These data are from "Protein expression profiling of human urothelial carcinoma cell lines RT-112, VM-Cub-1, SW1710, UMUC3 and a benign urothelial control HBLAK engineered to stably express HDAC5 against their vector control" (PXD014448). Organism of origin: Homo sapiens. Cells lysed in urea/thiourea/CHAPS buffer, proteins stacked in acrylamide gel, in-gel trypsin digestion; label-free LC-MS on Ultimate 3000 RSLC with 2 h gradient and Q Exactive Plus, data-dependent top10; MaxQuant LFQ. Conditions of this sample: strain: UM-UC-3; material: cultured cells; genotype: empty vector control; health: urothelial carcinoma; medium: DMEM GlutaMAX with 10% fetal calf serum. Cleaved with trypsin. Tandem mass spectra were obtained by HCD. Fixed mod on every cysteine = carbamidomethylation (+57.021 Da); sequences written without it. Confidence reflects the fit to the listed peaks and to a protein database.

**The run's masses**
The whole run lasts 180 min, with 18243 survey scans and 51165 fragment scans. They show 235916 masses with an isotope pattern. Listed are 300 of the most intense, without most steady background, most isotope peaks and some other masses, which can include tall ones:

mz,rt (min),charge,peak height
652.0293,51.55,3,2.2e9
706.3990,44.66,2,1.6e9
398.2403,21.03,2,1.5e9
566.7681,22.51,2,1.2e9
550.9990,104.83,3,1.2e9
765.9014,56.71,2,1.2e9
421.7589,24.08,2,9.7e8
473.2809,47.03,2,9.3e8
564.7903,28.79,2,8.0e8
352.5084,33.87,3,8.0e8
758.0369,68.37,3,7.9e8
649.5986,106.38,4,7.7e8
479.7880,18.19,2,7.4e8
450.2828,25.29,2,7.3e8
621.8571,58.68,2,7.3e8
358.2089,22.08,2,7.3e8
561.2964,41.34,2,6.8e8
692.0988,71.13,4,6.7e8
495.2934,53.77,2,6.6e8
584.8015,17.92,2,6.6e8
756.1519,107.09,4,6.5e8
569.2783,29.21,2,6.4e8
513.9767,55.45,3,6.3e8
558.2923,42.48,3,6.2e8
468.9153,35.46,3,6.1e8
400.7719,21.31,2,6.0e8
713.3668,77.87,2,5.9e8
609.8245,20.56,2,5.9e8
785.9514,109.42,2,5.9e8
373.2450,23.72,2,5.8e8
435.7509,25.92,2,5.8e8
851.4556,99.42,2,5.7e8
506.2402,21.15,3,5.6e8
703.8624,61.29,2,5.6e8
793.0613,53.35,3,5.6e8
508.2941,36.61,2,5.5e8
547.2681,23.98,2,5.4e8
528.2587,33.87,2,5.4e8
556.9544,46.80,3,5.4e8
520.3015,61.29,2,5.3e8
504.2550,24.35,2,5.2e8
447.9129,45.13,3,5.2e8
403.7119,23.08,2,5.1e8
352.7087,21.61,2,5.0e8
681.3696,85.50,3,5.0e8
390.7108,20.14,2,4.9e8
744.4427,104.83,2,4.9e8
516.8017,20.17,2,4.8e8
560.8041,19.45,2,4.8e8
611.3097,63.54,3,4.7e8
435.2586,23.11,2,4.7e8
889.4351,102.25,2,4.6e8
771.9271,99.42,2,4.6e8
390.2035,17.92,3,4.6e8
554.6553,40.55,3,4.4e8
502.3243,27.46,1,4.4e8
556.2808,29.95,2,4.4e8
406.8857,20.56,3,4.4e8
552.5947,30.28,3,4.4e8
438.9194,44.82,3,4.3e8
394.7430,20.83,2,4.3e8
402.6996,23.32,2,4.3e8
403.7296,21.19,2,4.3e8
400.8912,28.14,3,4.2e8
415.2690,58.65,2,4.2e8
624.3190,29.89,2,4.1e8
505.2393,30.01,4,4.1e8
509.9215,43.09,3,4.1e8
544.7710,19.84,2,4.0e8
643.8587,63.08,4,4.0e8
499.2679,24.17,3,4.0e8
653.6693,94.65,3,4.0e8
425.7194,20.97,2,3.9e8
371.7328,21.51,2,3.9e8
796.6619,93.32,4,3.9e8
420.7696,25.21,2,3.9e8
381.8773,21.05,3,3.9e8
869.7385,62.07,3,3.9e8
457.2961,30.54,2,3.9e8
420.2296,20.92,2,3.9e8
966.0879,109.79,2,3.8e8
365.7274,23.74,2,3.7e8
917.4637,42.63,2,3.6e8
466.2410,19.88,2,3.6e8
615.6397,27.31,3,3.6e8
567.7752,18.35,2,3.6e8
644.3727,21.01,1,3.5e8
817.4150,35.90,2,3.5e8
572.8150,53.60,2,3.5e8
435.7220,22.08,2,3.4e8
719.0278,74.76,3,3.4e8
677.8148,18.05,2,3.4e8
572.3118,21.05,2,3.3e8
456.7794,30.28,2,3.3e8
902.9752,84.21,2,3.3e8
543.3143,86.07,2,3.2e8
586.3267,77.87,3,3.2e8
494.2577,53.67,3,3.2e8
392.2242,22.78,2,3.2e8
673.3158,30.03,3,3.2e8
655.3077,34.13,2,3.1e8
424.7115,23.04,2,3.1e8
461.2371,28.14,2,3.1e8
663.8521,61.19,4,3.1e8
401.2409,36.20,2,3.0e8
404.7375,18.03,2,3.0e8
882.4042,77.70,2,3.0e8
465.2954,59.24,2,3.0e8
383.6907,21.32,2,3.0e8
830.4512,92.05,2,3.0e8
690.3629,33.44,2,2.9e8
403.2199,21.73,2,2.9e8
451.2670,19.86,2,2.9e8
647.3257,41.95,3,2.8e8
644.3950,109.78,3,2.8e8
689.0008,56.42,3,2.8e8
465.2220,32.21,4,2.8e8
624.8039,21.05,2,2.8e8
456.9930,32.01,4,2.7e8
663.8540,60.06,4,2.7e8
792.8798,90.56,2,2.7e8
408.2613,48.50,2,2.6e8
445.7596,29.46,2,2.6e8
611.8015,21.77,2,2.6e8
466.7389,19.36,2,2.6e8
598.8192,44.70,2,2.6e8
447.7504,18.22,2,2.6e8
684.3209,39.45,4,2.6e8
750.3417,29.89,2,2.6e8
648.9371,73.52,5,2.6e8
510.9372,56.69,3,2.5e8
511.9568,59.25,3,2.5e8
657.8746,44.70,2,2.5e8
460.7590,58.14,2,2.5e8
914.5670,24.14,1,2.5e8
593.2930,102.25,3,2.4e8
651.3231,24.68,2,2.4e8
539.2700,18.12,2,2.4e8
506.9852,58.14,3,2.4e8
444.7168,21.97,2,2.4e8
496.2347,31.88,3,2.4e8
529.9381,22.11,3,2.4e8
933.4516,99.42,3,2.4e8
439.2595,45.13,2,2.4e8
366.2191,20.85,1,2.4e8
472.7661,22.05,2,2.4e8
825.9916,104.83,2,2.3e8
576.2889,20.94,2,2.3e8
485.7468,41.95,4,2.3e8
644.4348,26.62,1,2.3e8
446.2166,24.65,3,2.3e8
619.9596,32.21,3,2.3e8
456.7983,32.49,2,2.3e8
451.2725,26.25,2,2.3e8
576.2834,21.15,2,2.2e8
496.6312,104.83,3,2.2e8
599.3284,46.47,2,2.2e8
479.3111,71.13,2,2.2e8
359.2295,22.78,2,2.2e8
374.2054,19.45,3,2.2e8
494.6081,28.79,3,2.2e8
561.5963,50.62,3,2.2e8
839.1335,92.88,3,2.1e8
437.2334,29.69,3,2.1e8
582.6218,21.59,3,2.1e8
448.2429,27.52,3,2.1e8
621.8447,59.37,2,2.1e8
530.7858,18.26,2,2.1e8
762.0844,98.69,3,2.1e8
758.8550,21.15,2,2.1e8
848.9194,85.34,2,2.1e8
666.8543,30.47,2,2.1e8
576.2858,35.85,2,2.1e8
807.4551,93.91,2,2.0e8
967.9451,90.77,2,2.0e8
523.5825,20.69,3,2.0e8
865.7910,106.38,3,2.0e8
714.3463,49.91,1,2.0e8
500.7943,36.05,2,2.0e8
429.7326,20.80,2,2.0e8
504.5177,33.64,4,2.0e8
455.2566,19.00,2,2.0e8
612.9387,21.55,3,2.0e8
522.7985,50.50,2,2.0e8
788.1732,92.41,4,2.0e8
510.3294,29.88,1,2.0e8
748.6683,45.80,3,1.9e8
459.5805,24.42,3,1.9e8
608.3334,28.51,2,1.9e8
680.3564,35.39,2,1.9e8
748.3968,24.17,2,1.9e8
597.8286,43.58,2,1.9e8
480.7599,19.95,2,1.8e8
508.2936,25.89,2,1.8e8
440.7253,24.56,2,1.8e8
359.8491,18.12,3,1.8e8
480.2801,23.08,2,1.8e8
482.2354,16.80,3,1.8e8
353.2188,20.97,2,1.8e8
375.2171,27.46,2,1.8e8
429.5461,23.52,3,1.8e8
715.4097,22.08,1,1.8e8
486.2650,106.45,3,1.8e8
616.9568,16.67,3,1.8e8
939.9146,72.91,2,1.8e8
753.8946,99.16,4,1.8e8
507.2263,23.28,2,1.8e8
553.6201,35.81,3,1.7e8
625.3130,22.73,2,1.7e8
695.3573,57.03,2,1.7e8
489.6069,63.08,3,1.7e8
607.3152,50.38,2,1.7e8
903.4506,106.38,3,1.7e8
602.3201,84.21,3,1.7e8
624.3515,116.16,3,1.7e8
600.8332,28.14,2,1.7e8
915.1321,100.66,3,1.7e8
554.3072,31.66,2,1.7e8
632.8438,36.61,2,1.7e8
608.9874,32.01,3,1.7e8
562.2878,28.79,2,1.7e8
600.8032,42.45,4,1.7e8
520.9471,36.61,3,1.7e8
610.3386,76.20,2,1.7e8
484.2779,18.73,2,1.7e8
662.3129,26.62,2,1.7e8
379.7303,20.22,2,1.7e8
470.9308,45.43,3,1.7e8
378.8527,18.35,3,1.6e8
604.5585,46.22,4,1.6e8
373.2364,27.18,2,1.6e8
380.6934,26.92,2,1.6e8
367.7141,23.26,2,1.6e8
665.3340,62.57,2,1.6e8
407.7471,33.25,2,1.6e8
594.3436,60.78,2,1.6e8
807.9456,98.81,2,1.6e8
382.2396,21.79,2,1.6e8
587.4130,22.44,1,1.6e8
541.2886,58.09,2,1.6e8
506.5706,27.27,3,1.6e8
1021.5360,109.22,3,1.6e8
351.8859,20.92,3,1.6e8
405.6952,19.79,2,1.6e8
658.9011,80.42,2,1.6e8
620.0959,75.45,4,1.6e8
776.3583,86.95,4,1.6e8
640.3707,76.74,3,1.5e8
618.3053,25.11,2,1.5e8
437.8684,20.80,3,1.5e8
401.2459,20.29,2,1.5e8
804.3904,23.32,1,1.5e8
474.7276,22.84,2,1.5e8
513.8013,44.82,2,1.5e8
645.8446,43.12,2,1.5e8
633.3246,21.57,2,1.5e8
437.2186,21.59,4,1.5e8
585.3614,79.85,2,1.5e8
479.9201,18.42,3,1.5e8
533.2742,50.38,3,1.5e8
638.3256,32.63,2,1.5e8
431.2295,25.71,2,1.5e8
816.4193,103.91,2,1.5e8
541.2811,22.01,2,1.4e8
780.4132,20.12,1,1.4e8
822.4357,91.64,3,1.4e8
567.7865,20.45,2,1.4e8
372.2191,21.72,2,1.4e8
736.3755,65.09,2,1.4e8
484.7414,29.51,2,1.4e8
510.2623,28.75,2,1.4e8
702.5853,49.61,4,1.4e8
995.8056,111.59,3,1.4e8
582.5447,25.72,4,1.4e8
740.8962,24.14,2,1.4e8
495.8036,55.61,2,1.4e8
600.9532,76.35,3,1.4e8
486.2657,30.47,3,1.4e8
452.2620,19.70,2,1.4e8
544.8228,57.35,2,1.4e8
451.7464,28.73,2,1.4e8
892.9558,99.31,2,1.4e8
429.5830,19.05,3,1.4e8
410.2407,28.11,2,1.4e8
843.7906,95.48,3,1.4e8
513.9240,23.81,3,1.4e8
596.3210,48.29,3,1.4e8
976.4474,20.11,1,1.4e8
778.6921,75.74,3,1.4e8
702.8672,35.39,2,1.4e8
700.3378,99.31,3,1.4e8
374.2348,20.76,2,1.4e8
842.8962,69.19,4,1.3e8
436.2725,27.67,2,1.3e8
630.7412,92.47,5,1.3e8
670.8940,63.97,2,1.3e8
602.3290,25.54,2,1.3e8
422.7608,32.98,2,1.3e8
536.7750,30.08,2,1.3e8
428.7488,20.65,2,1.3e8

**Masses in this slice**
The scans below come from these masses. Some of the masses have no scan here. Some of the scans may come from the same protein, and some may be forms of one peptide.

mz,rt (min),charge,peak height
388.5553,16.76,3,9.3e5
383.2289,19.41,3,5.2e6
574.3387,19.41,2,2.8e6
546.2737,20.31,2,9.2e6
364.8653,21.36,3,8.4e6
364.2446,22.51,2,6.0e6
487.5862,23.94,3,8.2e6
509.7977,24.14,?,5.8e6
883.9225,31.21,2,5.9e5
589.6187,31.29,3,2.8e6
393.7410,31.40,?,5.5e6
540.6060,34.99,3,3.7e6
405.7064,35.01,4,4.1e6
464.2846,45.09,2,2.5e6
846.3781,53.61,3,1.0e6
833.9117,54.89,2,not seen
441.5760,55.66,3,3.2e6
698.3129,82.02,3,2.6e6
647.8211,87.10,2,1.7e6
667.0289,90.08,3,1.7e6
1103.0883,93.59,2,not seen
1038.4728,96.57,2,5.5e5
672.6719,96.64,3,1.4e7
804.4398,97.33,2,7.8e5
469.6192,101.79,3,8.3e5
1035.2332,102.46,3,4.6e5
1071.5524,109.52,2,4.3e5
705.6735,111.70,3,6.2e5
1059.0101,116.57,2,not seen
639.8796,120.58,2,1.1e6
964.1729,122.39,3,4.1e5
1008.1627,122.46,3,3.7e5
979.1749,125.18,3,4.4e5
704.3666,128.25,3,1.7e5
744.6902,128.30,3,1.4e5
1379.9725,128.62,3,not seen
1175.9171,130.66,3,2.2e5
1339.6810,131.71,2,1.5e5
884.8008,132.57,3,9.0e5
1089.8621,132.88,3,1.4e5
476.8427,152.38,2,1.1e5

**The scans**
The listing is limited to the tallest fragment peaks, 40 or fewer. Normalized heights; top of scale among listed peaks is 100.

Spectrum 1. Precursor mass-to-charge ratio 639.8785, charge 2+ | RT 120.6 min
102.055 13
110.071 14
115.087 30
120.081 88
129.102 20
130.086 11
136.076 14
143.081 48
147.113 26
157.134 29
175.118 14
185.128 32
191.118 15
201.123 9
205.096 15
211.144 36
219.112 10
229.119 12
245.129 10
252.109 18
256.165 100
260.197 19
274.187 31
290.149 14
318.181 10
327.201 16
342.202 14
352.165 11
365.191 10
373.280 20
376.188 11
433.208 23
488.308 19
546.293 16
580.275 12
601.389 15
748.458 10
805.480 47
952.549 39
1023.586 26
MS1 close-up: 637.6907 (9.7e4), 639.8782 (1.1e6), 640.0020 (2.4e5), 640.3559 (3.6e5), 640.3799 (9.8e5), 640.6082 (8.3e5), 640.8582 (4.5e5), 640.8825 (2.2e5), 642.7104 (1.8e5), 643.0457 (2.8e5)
Assigned peaks: y1 (147.113), y2 (260.197), y3 (373.280), y4 (488.308), y5 (601.389), y6 (748.458), y7 (805.480), y8 (952.549), y9 (1023.586), b2 (143.081), b3 (256.165), b4 (327.201), y1-H2O (129.102), y1-NH3 (130.086), a2 (115.087), int(AL-CO) (157.134), int(AL) (185.128), int(AF-CO) (191.118), int(LD-CO) (201.123), int(FG) (205.096), int(AF) (219.112), int(LD) (229.119), int(GFL) (318.181), int(LDL) (342.202), int(FGF) (352.165), int(FLD) (376.188), int(GFLD) (433.208), imm. F (120.081)
Assignment: AALAFGFLDLLK, probability 99%
Source protein: Integrator complex subunit 14 (INTS14, Q96SY0)

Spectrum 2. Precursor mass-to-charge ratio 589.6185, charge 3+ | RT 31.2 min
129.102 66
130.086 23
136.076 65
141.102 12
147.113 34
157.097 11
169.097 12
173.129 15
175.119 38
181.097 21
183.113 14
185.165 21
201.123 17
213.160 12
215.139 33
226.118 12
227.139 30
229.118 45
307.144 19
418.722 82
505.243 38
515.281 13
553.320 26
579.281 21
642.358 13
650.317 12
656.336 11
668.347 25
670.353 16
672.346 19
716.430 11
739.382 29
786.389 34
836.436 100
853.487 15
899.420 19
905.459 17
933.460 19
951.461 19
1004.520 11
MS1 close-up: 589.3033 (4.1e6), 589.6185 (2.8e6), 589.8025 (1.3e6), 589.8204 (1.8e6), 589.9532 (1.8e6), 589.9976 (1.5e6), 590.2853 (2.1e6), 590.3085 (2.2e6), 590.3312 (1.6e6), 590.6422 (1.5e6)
Assigned peaks: y1 (147.113), y2 (307.144), y4 (505.243), b2 (157.097), b6 (656.336), b8 (899.420), y1-NH3 (130.086), a2 (129.102), imm. Y (136.076)
Assignment: GVDRIDENYSLPTCK, probability 90%
Source protein: SEC23-interacting protein (SEC23IP, Q9Y6Y8)

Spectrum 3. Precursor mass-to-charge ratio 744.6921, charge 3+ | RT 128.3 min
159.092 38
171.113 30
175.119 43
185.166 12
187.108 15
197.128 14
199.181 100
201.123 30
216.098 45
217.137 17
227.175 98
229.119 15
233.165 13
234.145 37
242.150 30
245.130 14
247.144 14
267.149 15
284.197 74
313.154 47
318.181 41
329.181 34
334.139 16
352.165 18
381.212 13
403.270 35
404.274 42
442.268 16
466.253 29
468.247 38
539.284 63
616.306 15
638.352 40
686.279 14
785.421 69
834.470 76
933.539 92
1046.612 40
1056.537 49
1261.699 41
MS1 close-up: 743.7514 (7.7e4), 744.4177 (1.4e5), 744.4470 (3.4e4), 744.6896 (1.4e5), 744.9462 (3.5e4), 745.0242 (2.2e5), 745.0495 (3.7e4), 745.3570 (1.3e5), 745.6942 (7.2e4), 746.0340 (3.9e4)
Assigned peaks: y2 (234.145), y3 (381.212), y4 (468.247), y5 (539.284), y6 (638.352), y7 (785.421), y10 (1056.537), b2 (187.108), b6-H2O (686.279), int(FVA) (318.181), imm. W (159.092)
Assignment: VSEWDSVEMIGDVFVASFSK, probability 90%
Source protein: Rho guanine nucleotide exchange factor 10 (ARHGEF10, O15013)

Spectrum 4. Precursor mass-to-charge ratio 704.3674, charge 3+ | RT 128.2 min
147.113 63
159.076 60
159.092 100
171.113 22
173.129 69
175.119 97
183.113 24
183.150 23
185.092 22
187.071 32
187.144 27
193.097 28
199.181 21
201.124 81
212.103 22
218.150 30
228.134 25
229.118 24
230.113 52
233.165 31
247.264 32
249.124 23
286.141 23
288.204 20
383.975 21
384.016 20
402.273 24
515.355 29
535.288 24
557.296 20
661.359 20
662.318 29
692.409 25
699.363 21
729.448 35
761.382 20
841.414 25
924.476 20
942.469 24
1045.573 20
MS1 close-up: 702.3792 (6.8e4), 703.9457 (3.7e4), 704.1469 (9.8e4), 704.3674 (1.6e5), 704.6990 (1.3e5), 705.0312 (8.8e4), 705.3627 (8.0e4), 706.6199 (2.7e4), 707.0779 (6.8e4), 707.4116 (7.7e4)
Assigned peaks: y1 (147.113), y2 (218.150), y4 (402.273), y5 (515.355), y7 (729.448), y11 (1045.573), b2 (187.071), b3 (286.141), b6 (662.318), b7 (761.382), y2-NH3 (201.124), a2 (159.076), int(ASA-H2O) (212.103), int(ASA) (230.113)
Assignment: N(deam)AVTQFVSSMSASADVLALAK, probability 95%
Source protein: Cytochrome b-c1 complex subunit Rieske, mitochondrial (UQCRFS1, P47985) (or a close relative)

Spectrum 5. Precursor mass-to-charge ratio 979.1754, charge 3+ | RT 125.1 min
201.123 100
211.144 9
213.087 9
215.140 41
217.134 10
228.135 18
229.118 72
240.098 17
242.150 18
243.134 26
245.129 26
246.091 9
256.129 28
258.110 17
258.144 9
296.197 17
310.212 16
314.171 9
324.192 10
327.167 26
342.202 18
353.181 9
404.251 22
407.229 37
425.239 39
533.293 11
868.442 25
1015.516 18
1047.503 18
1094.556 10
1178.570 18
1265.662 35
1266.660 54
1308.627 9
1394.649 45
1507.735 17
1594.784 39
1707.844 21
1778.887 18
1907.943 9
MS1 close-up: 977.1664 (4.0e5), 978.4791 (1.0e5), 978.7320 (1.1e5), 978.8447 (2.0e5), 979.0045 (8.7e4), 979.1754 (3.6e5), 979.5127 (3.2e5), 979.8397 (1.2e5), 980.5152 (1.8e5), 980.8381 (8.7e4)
Assigned peaks: y3 (404.251), y4 (533.293), y7 (868.442), y8 (1015.516), y9 (1178.570), y11 (1394.649), y12 (1507.735), y14 (1707.844), y15 (1778.887), y16 (1907.943), b2 (229.118), b3 (342.202), y2-H2O (258.144), b3-H2O (324.192), b4-H2O (425.239), a2 (201.123), int(LT) (215.140), int(QE-H2O) (240.098), int(LQ) (242.150), int(LE) (243.134), int(QE) (258.110), int(LEA) (314.171)
Assignment: EVLTLQETLEALSLSEYFSTFEKEK at M+1, probability 98%
Source protein: SEC23-interacting protein (SEC23IP, Q9Y6Y8)

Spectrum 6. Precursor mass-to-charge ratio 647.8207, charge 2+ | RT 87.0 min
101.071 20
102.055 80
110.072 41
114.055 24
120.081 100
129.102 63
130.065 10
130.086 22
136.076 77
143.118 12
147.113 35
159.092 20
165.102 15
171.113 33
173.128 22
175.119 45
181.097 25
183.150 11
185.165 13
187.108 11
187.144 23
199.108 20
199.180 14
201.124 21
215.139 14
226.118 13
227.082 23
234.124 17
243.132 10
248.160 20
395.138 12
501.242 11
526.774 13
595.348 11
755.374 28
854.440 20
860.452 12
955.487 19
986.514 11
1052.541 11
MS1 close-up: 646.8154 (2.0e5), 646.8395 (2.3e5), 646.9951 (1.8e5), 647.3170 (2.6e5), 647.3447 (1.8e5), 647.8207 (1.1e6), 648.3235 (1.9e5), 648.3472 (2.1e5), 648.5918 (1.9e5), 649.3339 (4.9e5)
Assigned peaks: y1 (147.113), y2 (248.160), y5 (595.348), y6 (755.374), y7 (854.440), y8 (955.487), y9 (1052.541), y9++ (526.774), b1 (114.055), y1-H2O (129.102), y1-NH3 (130.086), int(CSF) (395.138), imm. E (102.055), imm. F (120.081)
Assignment: (ac)-AEPTVCSFLTK, probability 99%
Source protein: Zinc finger CCCH-type antiviral protein 1-like (ZC3HAV1L, Q96H79)

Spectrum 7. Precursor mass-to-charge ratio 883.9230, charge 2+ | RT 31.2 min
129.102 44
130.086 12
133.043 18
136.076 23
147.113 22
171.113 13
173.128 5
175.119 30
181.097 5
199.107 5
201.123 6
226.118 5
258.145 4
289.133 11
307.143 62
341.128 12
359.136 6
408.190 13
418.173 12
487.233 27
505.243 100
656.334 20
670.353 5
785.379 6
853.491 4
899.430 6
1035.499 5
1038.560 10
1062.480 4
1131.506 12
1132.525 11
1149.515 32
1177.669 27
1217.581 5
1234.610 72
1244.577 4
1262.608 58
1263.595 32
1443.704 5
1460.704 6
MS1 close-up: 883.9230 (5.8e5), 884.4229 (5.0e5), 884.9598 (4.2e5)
Same neutral mass as scan 2, in a different charge state and at about the same time. The peaks in common include scan 2's b6, b8, y1, y2 and y4.
Assigned peaks: y1 (147.113), y2 (307.143), y3 (408.190), y4 (505.243), b6 (656.334), b7 (785.379), b8 (899.430), b9 (1062.480), b10 (1149.515), b11 (1262.608), b13 (1460.704), y1-NH3 (130.086), y2-H2O (289.133), y4-H2O (487.233), b10-H2O (1131.506), b11-H2O (1244.577), a2 (129.102), a11 (1234.610), int(PT-CO) (171.113), int(SL-CO) (173.128), int(PT-H2O) (181.097), int(PT) (199.107), int(SL) (201.123), int(PTC-H2O) (341.128), int(PTC) (359.136), imm. C(cam) (133.043), imm. Y (136.076)
Assignment: GVDRIDENYSLPTCK, probability 99%
Source protein: SEC23-interacting protein (SEC23IP, Q9Y6Y8)

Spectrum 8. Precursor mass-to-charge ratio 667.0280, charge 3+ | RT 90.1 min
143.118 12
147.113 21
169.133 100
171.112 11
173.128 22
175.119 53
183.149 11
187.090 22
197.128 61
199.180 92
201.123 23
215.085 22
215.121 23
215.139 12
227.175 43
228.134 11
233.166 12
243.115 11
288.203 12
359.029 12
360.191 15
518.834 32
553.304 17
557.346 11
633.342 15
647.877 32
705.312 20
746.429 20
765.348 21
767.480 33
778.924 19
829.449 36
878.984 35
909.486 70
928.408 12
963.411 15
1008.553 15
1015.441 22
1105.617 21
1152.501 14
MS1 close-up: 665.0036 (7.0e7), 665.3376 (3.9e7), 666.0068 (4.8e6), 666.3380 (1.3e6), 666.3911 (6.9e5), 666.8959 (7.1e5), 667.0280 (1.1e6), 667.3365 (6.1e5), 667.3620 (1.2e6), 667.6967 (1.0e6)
Assigned peaks: nothing assigned
Assignment: unassigned

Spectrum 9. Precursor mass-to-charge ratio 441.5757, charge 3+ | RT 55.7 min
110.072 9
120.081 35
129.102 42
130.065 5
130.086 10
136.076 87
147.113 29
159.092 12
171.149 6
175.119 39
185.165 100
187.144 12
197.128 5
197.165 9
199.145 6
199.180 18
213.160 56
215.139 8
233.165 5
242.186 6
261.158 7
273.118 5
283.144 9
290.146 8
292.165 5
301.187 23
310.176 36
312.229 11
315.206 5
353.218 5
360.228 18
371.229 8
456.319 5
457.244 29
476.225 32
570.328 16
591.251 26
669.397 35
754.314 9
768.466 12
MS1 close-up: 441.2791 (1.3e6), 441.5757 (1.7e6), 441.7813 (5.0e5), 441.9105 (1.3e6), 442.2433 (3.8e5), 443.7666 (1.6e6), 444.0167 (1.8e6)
Assigned peaks: y1 (175.119), y2 (290.146), y3 (476.225), y4 (591.251), y5 (754.314), b2 (242.186), b4 (456.319), y2-NH3 (273.118), imm. Y (136.076), imm. W (159.092)
Assignment: IKLTIYDWDR, probability 99%
Source protein: Myoferlin (MYOF, Q9NZM1)

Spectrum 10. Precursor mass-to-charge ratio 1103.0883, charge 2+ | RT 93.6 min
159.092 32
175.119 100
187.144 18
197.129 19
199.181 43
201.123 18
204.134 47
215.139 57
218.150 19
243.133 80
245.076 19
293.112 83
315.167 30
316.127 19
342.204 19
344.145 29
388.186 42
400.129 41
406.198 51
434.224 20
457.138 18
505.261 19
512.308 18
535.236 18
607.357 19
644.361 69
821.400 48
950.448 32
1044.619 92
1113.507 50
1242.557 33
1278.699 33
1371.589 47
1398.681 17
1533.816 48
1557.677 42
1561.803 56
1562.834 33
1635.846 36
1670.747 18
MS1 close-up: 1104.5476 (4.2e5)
Assigned peaks: y2 (204.134), y4 (434.224), y6 (644.361), y11 (1278.699), y14 (1635.846), b3 (342.204), b13 (1561.803), y3-H2O (315.167), a2 (199.181), a13 (1533.816), int(DEV) (344.145)
Assignment: LIDEVIEDTRYTLPLTEGK, probability 90%
Source protein: Myoferlin (MYOF, Q9NZM1)
Probably co-isolated: ELYELWEEYETQSSAEAK (2+), giving y2 (218.150), b2 (243.133), b3 (406.198), y5 (505.261), b4 (535.236), y8 (821.400), y9 (950.448), y10 (1113.507), y12 (1371.589), y13 (1557.677), y14 (1670.747)

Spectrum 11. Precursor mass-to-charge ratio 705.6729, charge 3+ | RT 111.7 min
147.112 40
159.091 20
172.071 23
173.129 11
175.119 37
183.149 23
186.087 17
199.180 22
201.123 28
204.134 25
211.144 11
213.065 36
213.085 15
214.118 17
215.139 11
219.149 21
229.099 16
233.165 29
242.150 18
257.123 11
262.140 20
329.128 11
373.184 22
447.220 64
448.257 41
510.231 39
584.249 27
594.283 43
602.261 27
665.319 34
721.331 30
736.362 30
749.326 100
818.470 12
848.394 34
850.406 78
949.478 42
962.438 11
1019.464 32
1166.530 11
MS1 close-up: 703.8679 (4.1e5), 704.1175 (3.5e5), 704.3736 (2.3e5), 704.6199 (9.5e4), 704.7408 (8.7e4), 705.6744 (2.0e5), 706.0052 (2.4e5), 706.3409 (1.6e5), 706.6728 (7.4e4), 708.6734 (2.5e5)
Assigned peaks: y1 (147.112), y2 (262.140), y4 (447.220), y5 (594.283), y6 (665.319), y7 (736.362), y8 (850.406), y9 (949.478), b6 (602.261), b7 (749.326), b8 (848.394), b9 (962.438), b10 (1019.464), b11 (1166.530), b6-H2O (584.249), a7 (721.331), int(NG) (172.071), int(NA) (186.087), int(VN) (214.118), int(NAA) (257.123)
Assignment: M(ox)NLAS(-h2o)SFVNGFVNAAFGQDK, probability 45% or M(ox)NLASS(-h2o)FVNGFVNAAFGQDK, probability 45%
The fragments leave the site open.
Source protein: 26S proteasome non-ATPase regulatory subunit 2 (PSMD2, Q13200)

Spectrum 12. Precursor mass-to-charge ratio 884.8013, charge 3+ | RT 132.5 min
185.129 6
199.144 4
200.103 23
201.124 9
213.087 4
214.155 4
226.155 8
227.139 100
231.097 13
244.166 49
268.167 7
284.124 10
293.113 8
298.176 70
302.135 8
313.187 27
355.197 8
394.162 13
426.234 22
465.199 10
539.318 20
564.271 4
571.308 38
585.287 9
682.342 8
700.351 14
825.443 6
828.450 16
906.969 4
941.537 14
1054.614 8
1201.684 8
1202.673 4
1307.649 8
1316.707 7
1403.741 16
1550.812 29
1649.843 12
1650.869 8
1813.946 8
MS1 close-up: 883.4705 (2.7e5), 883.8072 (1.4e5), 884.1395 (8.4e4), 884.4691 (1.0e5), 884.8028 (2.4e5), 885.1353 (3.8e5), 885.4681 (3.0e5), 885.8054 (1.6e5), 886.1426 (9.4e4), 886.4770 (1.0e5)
Assigned peaks: y2 (244.166), y5 (571.308), y6 (700.351), y7 (828.450), y8 (941.537), y9 (1054.614), y10 (1201.684), y11 (1316.707), y12 (1403.741), y13 (1550.812), y14++ (825.443), y15++ (906.969), b2 (227.139), b3 (298.176), b4 (426.234), b5 (539.318), y2-H2O (226.155), y3-H2O (355.197), y6-H2O (682.342), a2 (199.144), int(IA) (185.129), int(AQ) (200.103), int(TE-H2O) (213.087), int(TE) (231.097), int(ATE-H2O) (284.124), int(EY) (293.113), int(ATE) (302.135), int(IAQ) (313.187), int(TEY) (394.162), int(ATEY) (465.199)
Assignment: (ac)-AIAQLATEYVFSDFLLKEPTEPK, probability 99%
Source protein: Pannexin-1 (PANX1, Q96RD7)

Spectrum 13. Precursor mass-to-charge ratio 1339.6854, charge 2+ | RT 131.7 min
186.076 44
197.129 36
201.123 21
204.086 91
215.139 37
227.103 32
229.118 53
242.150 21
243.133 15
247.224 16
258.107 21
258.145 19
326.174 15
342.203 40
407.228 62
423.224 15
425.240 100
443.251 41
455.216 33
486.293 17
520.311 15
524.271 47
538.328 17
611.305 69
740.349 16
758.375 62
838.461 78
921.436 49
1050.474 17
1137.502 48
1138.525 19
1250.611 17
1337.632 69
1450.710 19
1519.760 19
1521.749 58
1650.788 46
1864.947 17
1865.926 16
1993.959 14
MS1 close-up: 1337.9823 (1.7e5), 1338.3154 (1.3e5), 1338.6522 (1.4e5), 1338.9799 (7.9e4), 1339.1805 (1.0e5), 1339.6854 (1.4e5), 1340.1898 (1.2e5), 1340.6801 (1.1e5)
Assigned peaks: y3 (423.224), y4 (524.271), y5 (611.305), y6 (758.375), y7 (921.436), y8 (1050.474), y9 (1137.502), y11 (1337.632), y12 (1450.710), y13 (1521.749), y14 (1650.788), y17 (1993.959), b2 (229.118), b3 (342.203), b4 (443.251), y2-H2O (258.145), b4-H2O (425.240), b5-H2O (538.328), a2 (201.123), int(LT-H2O) (197.129), int(LT) (215.139), int(LQ) (242.150), int(LE) (243.133), int(QE) (258.107)
Assignment: EVLTLQETLEALSLSEYFSTFEK at M+1, probability 98%
Source protein: SEC23-interacting protein (SEC23IP, Q9Y6Y8)

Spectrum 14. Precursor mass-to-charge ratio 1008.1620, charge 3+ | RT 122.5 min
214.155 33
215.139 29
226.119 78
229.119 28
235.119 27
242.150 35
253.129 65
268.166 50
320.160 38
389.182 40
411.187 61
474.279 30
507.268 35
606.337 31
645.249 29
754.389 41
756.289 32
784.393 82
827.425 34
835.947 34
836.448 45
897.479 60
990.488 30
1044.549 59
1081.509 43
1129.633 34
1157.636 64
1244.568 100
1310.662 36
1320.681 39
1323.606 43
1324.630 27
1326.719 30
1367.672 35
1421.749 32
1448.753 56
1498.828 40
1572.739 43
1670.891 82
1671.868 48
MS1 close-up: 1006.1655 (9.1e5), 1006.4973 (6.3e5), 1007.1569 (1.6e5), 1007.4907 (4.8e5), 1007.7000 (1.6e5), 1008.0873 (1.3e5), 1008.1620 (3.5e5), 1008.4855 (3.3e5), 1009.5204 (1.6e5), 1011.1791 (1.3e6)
Assigned peaks: y3 (474.279), y11 (1310.662), y12 (1367.672), b7 (827.425), b8 (990.488), b11 (1323.606)
Assignment: DREAELLYFADVCAGPGGFSEYVLWR at M+2, probability 60%
Source protein: Cap-specific mRNA (nucleoside-2'-O-)-methyltransferase 1 (CMTR1, Q8N1G2), if the peptide is right

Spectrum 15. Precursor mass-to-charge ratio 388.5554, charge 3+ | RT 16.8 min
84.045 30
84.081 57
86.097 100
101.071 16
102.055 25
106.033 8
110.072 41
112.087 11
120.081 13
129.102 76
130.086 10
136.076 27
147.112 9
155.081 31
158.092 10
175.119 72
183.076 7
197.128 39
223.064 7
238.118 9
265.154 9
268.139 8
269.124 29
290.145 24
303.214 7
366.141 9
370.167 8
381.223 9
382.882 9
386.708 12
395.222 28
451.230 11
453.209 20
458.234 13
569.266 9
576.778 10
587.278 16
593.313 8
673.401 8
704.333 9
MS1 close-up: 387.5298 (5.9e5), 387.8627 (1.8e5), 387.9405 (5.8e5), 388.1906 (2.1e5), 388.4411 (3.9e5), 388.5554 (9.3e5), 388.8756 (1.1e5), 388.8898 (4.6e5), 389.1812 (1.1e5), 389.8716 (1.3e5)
Assigned peaks: y1 (175.119), y2 (303.214), y5 (673.401), y1-NH3 (158.092), b2-NH3 (183.076), a1 (101.071), p-NH3+++ (382.882), imm. E-H2O (84.045), imm. K-NH3 (84.081), imm. L/I (86.097), imm. E (102.055), imm. R-NH3 (112.087), imm. Y (136.076)
Assignment: QAYKEQIKR, probability 90%
Source protein: DBIRD complex subunit ZNF326 (ZNF326, Q5BKZ1)

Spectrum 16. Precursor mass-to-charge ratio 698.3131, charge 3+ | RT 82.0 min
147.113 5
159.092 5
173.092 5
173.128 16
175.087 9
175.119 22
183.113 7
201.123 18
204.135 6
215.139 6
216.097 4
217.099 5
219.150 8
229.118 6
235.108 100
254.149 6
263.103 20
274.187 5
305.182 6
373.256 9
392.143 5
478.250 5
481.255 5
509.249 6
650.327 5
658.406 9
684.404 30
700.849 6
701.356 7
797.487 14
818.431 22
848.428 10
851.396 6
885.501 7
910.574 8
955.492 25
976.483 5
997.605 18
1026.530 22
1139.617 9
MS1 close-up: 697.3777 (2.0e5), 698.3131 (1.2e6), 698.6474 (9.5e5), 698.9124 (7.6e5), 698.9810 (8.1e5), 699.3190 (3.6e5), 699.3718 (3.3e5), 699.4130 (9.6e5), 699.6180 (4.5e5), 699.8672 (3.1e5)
Assigned peaks: y1 (175.119), y2 (274.187), y3 (373.256), y5 (658.406), y6 (818.431), y7 (955.492), y7++ (478.250), y8 (1026.530), y9 (1139.617), y10++ (650.327), y11++ (700.849), y14++ (851.396), b2 (263.103), b3 (392.143), a2 (235.108), imm. W (159.092), y11++ isotope (701.356)
Assignment: DFEADDTCLAHCWVVVR, probability 99%
Source protein: Probable tRNA(His) guanylyltransferase (THG1L, Q9NWX6)
Probably co-isolated: VTAQSIIPGILER (2+), giving b2 (201.123), y6 (684.404), y7 (797.487), y8 (910.574), y9 (997.605)

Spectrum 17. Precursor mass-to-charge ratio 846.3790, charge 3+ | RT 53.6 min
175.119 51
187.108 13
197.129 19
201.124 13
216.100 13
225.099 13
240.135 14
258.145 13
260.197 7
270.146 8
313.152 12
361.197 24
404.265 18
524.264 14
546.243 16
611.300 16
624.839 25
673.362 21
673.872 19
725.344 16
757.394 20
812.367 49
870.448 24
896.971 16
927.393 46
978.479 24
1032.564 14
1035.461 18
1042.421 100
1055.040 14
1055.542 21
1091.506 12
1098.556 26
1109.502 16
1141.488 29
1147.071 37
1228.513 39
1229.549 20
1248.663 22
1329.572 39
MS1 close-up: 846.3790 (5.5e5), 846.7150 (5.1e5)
Assigned peaks: y1 (175.119), y2 (361.197), y3 (524.264), y4 (611.300), y5 (725.344), y6 (812.367), y7 (927.393), y8 (1042.421), y9 (1141.488), y10 (1228.513), y11 (1329.572), int(SV) (187.108), int(VT) (201.124), int(QS) (216.100), int(VTG-H2O) (240.135), int(VTG) (258.145)
Assignment: YGSGSGQQSVTGVTSVDDSNSYWR, probability 99%
Source protein: Stromal cell-derived factor 2 (SDF2, Q99470)

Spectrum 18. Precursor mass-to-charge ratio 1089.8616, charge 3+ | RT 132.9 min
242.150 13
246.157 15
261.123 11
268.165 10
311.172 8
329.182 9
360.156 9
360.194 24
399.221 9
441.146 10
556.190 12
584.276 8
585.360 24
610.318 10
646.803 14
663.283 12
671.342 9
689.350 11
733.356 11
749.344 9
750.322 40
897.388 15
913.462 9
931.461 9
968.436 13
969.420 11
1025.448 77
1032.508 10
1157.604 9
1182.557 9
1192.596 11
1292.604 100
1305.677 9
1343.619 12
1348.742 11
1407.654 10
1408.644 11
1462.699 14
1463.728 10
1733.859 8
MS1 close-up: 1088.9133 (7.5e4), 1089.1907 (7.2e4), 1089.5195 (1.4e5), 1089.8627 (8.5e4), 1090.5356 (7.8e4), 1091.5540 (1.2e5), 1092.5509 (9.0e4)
Assigned peaks: y2 (246.157), y5 (663.283), y6 (750.322), y7 (897.388), y8 (968.436), y9 (1025.448), y12 (1292.604), y12++ (646.803), y13 (1407.654), b6 (689.350), b8 (931.461), b6-H2O (671.342), b8-H2O (913.462), int(LAG) (242.150), int(PY) (261.123), int(PGL) (268.165), int(EMV) (360.156), int(PYV) (360.194), int(PYVLEM) (733.356)
Assignment: SELPYVLEMVAELAGQQDPGLGAFSCQEAR at M+2, probability 90%
Source protein: E3 ubiquitin-protein ligase RNF31 (RNF31, Q96EP0)

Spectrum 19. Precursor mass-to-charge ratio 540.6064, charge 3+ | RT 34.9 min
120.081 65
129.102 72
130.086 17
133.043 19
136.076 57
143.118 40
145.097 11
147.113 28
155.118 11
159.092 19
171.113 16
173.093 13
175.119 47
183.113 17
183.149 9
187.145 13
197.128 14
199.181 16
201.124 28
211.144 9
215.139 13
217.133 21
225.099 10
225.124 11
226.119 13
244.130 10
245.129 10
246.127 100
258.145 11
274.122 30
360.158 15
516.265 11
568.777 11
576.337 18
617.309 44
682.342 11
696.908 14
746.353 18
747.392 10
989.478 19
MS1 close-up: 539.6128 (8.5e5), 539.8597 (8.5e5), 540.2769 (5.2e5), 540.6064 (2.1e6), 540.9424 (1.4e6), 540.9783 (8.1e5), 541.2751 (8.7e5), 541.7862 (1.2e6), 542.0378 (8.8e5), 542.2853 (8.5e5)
Assigned peaks: y1 (175.119), y4 (516.265), y5 (617.309), y8 (989.478), y9++ (568.777), b2 (274.122), b6 (746.353), a1 (133.043), a2 (246.127), int(PFD) (360.158), imm. F (120.081)
Assignment: CILPFDKETGFHR, probability 99%
Source protein: SRA stem-loop-interacting RNA-binding protein, mitochondrial (SLIRP, Q9GZT3)

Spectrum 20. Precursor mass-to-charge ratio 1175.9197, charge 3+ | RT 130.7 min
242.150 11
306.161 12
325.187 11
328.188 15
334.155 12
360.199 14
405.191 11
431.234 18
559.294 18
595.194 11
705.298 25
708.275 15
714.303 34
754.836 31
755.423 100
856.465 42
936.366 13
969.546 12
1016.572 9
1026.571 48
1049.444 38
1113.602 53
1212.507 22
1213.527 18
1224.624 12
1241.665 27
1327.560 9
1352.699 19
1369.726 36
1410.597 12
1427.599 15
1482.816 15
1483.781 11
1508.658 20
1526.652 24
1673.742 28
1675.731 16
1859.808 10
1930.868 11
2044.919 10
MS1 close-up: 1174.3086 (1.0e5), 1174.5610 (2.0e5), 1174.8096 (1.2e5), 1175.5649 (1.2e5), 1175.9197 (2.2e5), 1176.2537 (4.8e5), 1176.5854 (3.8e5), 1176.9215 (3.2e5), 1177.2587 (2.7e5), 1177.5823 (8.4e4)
Assigned peaks: y3 (360.199), y4 (431.234), y5 (559.294), y7 (755.423), y8 (856.465), y9 (969.546), y10 (1026.571), y11 (1113.602), y12 (1241.665), y13 (1369.726), y14 (1482.816), y24++ (1352.699), b5 (595.194), b6 (708.275), b8 (936.366), b9 (1049.444), b10 (1212.507), b12 (1427.599), b12++ (714.303), b13 (1526.652), b14 (1673.742), b15 (1859.808), b16 (1930.868), y12-NH3 (1224.624), b12-NH3 (1410.597), b12-H2O++ (705.298), b13-H2O (1508.658), b13-H2O++ (754.836), int(IQ) (242.150), int(FW-CO) (306.161), int(PVQ) (325.187), int(FW) (334.155), int(FWA) (405.191)
Assignment: (pyro)-QADCHINNLYNTVFWALIQQSGLTPVQAQGR, probability 99%
Source protein: Probable tRNA(His) guanylyltransferase (THG1L, Q9NWX6)

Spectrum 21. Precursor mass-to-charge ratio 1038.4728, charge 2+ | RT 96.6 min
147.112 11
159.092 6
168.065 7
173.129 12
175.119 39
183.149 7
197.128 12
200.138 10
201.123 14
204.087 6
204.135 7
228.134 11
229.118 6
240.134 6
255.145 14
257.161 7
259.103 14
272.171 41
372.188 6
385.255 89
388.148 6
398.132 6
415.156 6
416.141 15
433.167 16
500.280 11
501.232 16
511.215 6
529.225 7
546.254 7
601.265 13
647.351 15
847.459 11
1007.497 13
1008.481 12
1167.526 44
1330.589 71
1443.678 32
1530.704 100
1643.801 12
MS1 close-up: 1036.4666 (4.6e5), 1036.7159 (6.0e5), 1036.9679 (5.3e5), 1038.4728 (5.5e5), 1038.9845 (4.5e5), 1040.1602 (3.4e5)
Assigned peaks: y1 (175.119), y2 (272.171), y3 (385.255), y4 (500.280), y5 (647.351), y7 (847.459), y8 (1007.497), y9 (1167.526), y10 (1330.589), y11 (1443.678), y12 (1530.704), y13 (1643.801), b5 (433.167), b6 (546.254), y2-NH3 (255.145), b5-H2O (415.156), b5-NH3 (416.141), b6-NH3 (529.225), int(IS-CO) (173.129), int(NI-CO) (200.138), int(IS) (201.123), int(NI) (228.134), int(DL) (229.118), int(SGN) (259.103), int(SGNI) (372.188)
Assignment: SSSGNISLYCCSIFDLPR, probability 90%
Source protein: Thiopurine S-methyltransferase (TPMT, P51580)

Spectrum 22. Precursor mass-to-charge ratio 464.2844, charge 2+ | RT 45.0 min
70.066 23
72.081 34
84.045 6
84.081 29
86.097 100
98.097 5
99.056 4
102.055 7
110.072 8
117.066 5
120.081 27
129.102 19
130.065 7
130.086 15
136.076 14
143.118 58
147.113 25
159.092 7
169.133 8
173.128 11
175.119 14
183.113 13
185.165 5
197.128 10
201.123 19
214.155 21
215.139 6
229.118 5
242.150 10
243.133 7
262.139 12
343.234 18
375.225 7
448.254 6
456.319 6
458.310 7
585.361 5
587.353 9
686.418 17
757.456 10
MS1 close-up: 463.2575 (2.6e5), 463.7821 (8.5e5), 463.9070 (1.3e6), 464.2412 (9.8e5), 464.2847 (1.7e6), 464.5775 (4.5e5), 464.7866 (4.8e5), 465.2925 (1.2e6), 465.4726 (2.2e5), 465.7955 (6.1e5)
Assigned peaks: y1 (147.113), y2 (262.139), y3 (375.225), y5 (585.361), b3 (242.150), y1-H2O (129.102), y1-NH3 (130.086), a2 (143.118), a3 (214.155), int(TI-H2O) (197.128), int(LD-CO) (201.123), int(TI) (215.139), int(LD) (229.118), imm. P (70.066), imm. V (72.081), imm. K-NH3 (84.081), imm. L/I (86.097)
Assignment: VAATIPLDK, probability 90% or EVIELPVK at M+1, probability 5%
More than one sequence is compatible with the scan.
Source protein: Protocadherin Fat 3 (FAT3, Q8TDW7)

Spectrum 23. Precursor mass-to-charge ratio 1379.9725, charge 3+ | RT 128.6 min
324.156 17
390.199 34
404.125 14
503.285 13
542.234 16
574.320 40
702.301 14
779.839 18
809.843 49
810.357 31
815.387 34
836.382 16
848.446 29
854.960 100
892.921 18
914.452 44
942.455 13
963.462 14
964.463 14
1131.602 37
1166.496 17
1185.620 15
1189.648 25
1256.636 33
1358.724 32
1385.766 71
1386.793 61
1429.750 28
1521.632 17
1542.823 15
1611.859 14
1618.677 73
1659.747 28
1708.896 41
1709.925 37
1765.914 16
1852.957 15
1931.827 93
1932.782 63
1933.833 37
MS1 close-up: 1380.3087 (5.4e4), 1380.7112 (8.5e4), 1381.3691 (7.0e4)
Assigned peaks: y9 (1166.496), y12 (1521.632), y13 (1618.677), y13++ (809.843), y16 (1931.827), b6 (702.301), b7 (815.387), b8 (914.452), b11 (1185.620), b12 (1256.636), b16 (1659.747), int(PPE) (324.156), int(CGAD) (404.125)
Assignment: HCGYLALVSALACGADWVFLPESPPEEGWEEQMCVK at M+2, probability 90%
Source protein: ATP-dependent 6-phosphofructokinase, platelet type (PFKP, Q01813)

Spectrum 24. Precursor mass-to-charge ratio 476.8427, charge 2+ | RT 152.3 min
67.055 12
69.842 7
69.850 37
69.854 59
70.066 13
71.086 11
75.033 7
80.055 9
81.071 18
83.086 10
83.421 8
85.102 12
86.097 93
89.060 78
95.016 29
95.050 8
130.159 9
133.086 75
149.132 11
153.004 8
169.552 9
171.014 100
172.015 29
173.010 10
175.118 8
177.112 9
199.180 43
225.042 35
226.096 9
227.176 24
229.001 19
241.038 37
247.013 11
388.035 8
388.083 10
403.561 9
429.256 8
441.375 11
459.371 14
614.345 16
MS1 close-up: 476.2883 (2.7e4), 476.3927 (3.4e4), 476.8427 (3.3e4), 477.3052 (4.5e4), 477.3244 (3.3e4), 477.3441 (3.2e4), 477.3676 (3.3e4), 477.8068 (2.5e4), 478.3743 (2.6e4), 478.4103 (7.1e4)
Assigned peaks: nothing assigned
Assignment: unknown

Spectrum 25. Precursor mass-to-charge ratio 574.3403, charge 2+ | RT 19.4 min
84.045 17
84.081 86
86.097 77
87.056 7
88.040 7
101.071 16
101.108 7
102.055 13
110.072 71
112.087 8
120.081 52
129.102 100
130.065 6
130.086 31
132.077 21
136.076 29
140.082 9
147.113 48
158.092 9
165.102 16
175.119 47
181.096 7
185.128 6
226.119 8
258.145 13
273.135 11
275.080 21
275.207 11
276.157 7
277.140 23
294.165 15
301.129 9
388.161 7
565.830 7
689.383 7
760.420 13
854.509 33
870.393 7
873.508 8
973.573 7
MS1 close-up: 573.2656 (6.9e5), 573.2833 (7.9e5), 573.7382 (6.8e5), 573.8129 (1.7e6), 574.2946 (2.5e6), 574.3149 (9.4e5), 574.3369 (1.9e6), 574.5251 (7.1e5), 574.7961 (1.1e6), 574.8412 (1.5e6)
Assigned peaks: y1 (175.119), y7 (854.509), b2 (294.165), b8 (973.573), y1-NH3 (158.092), b2-H2O (276.157), b2-NH3 (277.140), p-NH3++ (565.830), imm. E-H2O (84.045), imm. L/I (86.097), imm. Q (101.071), imm. E (102.055), imm. H (110.072), imm. R-NH3 (112.087)
Assignment: HRPQLLVER, probability 90%
Source protein: Glutamine--tRNA ligase (QARS1, P47897)

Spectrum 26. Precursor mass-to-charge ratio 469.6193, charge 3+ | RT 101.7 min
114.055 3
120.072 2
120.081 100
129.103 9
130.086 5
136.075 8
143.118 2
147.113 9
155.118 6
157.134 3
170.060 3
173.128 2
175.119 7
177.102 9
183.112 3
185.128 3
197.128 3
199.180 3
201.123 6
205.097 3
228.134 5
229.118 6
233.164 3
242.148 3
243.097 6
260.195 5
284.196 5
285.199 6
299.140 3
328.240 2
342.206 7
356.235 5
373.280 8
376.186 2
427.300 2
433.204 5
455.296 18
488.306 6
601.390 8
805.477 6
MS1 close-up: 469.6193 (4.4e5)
Against scan 1, the neutral mass is about 128.09 Da heavier. Shared peaks include that scan's y1, y2, y3, y4, y5 and y7. Shifted by that mass: scan 1's b4 to 455.296 (b5 here).
Assigned peaks: y1 (147.113), y2 (260.195), y3 (373.280), y4 (488.306), y5 (601.390), y7 (805.477), b5 (455.296), y1-H2O (129.103), y1-NH3 (130.086), b2-NH3 (183.112), a5 (427.300), int(AL-CO) (157.134), int(FG-CO) (177.102), int(AL) (185.128), int(LD-CO) (201.123), int(FG) (205.097), int(LD) (229.118), int(FLD) (376.186), int(GFLD) (433.204), imm. F (120.081)
Assignment: KAALAFGFLDLLK, probability 99%
Source protein: Integrator complex subunit 14 (INTS14, Q96SY0)

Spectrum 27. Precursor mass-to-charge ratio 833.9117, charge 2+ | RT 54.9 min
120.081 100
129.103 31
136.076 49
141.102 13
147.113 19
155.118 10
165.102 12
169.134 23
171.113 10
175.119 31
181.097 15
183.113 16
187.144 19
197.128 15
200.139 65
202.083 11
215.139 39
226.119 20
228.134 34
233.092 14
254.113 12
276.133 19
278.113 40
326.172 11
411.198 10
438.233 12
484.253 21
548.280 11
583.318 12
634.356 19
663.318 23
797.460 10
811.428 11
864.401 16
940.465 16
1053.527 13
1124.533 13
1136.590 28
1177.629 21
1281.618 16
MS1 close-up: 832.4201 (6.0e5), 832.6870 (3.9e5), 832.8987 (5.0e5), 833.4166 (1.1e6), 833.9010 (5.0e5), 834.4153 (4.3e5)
Assigned peaks: y1 (147.113), y3 (438.233), y5 (634.356), y9 (1124.533), b2 (228.134), y1-H2O (129.103), b4-H2O (411.198), a2 (200.139), imm. F (120.081), imm. Y (136.076)
Assignment: NINSINFDNPVYQK at M+1, probability 45% or NINSINFDN(deam)PVYQK, probability 10%
The 1 Da shift has two readings: isotope or deamidation.
Source protein: Low-density lipoprotein receptor (LDLR, P01130), if the peptide is right

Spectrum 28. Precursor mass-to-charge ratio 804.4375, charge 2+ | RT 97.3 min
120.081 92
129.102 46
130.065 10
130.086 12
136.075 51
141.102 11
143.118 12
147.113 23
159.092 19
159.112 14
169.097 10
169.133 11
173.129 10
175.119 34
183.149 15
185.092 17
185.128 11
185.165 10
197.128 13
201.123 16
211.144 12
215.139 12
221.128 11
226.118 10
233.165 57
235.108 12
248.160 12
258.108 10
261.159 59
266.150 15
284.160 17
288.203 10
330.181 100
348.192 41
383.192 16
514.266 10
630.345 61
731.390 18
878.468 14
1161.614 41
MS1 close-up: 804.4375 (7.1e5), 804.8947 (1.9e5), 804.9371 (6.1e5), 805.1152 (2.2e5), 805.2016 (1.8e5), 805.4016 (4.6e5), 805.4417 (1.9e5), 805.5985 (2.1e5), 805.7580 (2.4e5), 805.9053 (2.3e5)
Assigned peaks: y1 (147.113), y2 (248.160), y6 (630.345), y7 (731.390), y8 (878.468), y11 (1161.614), b2 (261.159), b3 (348.192), y1-H2O (129.102), y1-NH3 (130.086), b3-H2O (330.181), a2 (233.165), int(PA-CO) (141.102), int(PA) (169.097), int(VP-CO) (169.133), int(PS) (185.092), int(VP) (197.128), int(FS) (235.108), int(SVP-H2O) (266.150), int(SVP) (284.160), int(PAVD) (383.192), imm. F (120.081)
Assignment: LFSVPSVFTPAVDTK, probability 99%
Source protein: Cytoplasmic tRNA 2-thiolation protein 2 (CTU2, Q2VPK5)

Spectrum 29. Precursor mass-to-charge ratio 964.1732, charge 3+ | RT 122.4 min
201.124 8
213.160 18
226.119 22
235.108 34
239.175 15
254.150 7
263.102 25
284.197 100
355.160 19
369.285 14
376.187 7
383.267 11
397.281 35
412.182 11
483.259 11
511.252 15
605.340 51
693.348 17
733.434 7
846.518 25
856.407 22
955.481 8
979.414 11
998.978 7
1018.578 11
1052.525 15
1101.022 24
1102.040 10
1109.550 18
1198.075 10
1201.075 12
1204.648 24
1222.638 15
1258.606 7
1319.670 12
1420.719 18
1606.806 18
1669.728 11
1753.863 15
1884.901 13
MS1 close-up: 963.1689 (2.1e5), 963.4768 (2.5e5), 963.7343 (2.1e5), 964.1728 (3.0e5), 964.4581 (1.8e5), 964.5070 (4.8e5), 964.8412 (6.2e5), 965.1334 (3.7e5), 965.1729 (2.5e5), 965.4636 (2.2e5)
Assigned peaks: y5 (605.340), y6 (733.434), y7 (846.518), y9 (1018.578), y10 (1204.648), y11 (1319.670), y12 (1420.719), y13 (1606.806), y14 (1753.863), y15 (1884.901), y20++ (1198.075), b3 (284.197), b4 (397.281), a4 (369.285), int(LV) (213.160), int(PQ) (226.119), int(PQE) (355.160), int(PQEG) (412.182), int(PQEGV) (511.252)
Assignment: ALVLVPQEGVMFWTDWGDLKPGIYR, probability 99%
Source protein: Sortilin-related receptor (SORL1, Q92673)

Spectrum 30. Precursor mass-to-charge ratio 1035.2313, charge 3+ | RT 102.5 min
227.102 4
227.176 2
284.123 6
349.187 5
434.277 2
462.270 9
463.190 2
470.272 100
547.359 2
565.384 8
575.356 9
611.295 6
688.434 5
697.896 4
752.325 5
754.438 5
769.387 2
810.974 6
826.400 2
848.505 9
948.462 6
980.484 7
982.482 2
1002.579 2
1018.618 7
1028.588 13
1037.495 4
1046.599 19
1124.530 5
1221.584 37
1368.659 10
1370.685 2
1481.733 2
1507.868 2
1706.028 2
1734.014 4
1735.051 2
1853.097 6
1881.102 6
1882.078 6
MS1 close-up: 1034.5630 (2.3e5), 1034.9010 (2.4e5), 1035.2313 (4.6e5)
Assigned peaks: y4 (470.272), y7 (769.387), y8 (826.400), y10 (980.484), y11 (1037.495), y12 (1124.530), y13 (1221.584), y13++ (611.295), y14 (1368.659), y15 (1481.733), b5 (565.384), b8 (848.505), b10 (1046.599), b14++ (697.896), b15 (1507.868), b15++ (754.438), b16++ (810.974), b17 (1734.014), b18 (1881.102), b10-H2O (1028.588), a17 (1706.028), a18 (1853.097), int(EP) (227.102), int(LL) (227.176), int(PGE) (284.123), int(PPPG) (349.187), int(PPPGL) (462.270), int(PPPGLL) (575.356)
Assignment: VRPVLPGEPTPPPGLLLFPSGPGGPSDPPTR at M+2, probability 90%

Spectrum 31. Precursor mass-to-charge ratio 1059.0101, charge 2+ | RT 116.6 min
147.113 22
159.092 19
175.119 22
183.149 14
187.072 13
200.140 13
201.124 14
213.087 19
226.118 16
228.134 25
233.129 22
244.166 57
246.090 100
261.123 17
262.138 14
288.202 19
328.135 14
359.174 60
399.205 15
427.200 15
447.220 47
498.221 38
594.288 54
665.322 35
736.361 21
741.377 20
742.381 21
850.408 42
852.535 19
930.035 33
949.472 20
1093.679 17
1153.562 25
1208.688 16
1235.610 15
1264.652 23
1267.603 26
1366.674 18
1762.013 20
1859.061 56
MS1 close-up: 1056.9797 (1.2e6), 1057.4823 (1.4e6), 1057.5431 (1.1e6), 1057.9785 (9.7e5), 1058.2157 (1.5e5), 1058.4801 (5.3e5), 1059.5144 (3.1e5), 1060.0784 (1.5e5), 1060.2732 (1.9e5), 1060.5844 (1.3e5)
Assigned peaks: y1 (147.113), y2 (262.138), y4 (447.220), y5 (594.288), y6 (665.322), y7 (736.361), y9 (949.472), y11 (1153.562), y13 (1366.674), b2 (246.090), b3 (359.174), b8 (850.408), b12 (1267.603), int(NL-CO) (200.140), int(NL) (228.134)
Assignment: MNLASSFVNGFVNAAFGQDK, probability 99%
Source protein: 26S proteasome non-ATPase regulatory subunit 2 (PSMD2, Q13200)

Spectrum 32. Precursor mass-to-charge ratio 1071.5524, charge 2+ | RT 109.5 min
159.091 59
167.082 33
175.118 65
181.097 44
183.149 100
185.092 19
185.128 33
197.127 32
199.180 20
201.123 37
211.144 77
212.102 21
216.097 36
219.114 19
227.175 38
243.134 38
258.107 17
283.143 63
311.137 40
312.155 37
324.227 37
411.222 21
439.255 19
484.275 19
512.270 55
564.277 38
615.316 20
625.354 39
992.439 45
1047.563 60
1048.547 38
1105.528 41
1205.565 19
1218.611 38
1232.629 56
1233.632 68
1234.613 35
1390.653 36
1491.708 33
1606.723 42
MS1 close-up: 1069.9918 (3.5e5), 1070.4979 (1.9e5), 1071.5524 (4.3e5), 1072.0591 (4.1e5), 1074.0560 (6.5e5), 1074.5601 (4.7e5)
Assigned peaks: y1 (175.118), y9 (992.439), y10 (1105.528), y11 (1218.611), y13 (1390.653), y14 (1491.708), y15 (1606.723)
Assignment: LVPLLDTGDIIID(-h2o)GGNSEYR, probability 20% or LVPLLDTGDIIIDGGNSE(-h2o)YR, probability 10% or LVPLLDTGDIIIDGGNS(-h2o)EYR, probability 10%
The fragments leave the site open.
Source protein: 6-phosphogluconate dehydrogenase, decarboxylating (PGD, P52209), if the peptide is right

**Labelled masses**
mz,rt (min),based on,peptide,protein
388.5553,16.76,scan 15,QAYKEQIKR,ZNF326
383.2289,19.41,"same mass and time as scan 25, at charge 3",HRPQLLVER,QARS1
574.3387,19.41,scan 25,HRPQLLVER,QARS1
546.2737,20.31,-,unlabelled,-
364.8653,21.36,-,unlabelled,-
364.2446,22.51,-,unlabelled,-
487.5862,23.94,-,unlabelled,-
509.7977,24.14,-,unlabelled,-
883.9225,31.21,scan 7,GVDRIDENYSLPTCK,SEC23IP
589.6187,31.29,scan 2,GVDRIDENYSLPTCK,SEC23IP
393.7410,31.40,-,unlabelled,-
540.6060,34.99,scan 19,CILPFDKETGFHR,SLIRP
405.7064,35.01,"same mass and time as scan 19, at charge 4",CILPFDKETGFHR,SLIRP
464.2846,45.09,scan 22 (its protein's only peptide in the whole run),VAATIPLDK,FAT3 (rests on one peptide)
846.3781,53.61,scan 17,YGSGSGQQSVTGVTSVDDSNSYWR,SDF2
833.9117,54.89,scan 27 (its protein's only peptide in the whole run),NINSINFDNPVYQK at M+1 (only a guess),"LDLR, if the peptide is right (rests on one peptide)"
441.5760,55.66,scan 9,IKLTIYDWDR,MYOF
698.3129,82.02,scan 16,DFEADDTCLAHCWVVVR,THG1L
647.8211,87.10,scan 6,(ac)-AEPTVCSFLTK,ZC3HAV1L
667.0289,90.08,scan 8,unlabelled,-
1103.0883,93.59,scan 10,LIDEVIEDTRYTLPLTEGK,MYOF
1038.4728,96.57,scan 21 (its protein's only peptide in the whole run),SSSGNISLYCCSIFDLPR,TPMT (rests on one peptide)
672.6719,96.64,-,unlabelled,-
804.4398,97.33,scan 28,LFSVPSVFTPAVDTK,CTU2
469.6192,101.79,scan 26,KAALAFGFLDLLK,INTS14
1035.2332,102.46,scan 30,VRPVLPGEPTPPPGLLLFPSGPGGPSDPPTR at M+2,-
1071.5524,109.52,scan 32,LVPLLDTGDIIID(-h2o)GGNSEYR (only a guess),"PGD, if the peptide is right"
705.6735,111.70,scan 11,M(ox)NLAS(-h2o)SFVNGFVNAAFGQDK (site uncertain),PSMD2
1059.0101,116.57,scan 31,MNLASSFVNGFVNAAFGQDK,PSMD2
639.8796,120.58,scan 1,AALAFGFLDLLK,INTS14
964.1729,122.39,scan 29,ALVLVPQEGVMFWTDWGDLKPGIYR,SORL1
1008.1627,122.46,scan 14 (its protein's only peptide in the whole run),DREAELLYFADVCAGPGGFSEYVLWR at M+2 (uncertain),"CMTR1, if the peptide is right (rests on one peptide)"
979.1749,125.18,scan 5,EVLTLQETLEALSLSEYFSTFEKEK at M+1,SEC23IP
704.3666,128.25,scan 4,N(deam)AVTQFVSSMSASADVLALAK,UQCRFS1 (or a close relative)
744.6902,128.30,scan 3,VSEWDSVEMIGDVFVASFSK,ARHGEF10
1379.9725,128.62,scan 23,HCGYLALVSALACGADWVFLPESPPEEGWEEQMCVK at M+2,PFKP
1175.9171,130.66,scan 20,(pyro)-QADCHINNLYNTVFWALIQQSGLTPVQAQGR,THG1L
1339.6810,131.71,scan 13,EVLTLQETLEALSLSEYFSTFEK at M+1,SEC23IP
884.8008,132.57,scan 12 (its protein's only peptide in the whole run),(ac)-AIAQLATEYVFSDFLLKEPTEPK,PANX1 (rests on one peptide)
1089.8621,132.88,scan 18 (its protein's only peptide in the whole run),SELPYVLEMVAELAGQQDPGLGAFSCQEAR at M+2,RNF31 (rests on one peptide)
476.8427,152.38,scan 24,unlabelled,-

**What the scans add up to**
- Scans 1 and 26: 2 peptides of Integrator complex subunit 14 (INTS14, Q96SY0). These scans cover residues 442-454 of its 518 residues.
- Scans 2, 5, 7 and 13: 3 peptides of SEC23-interacting protein (SEC23IP, Q9Y6Y8). These scans cover residues 645-669 and 801-815 of its 1000 residues.
- Scans 9 and 10: 2 peptides of Myoferlin (MYOF, Q9NZM1). These scans cover residues 438-447 and 694-712 of its 2061 residues.
- Scans 16 and 20: 2 peptides of Probable tRNA(His) guanylyltransferase (THG1L, Q9NWX6). These scans cover residues 40-56 and 177-207 of its 298 residues.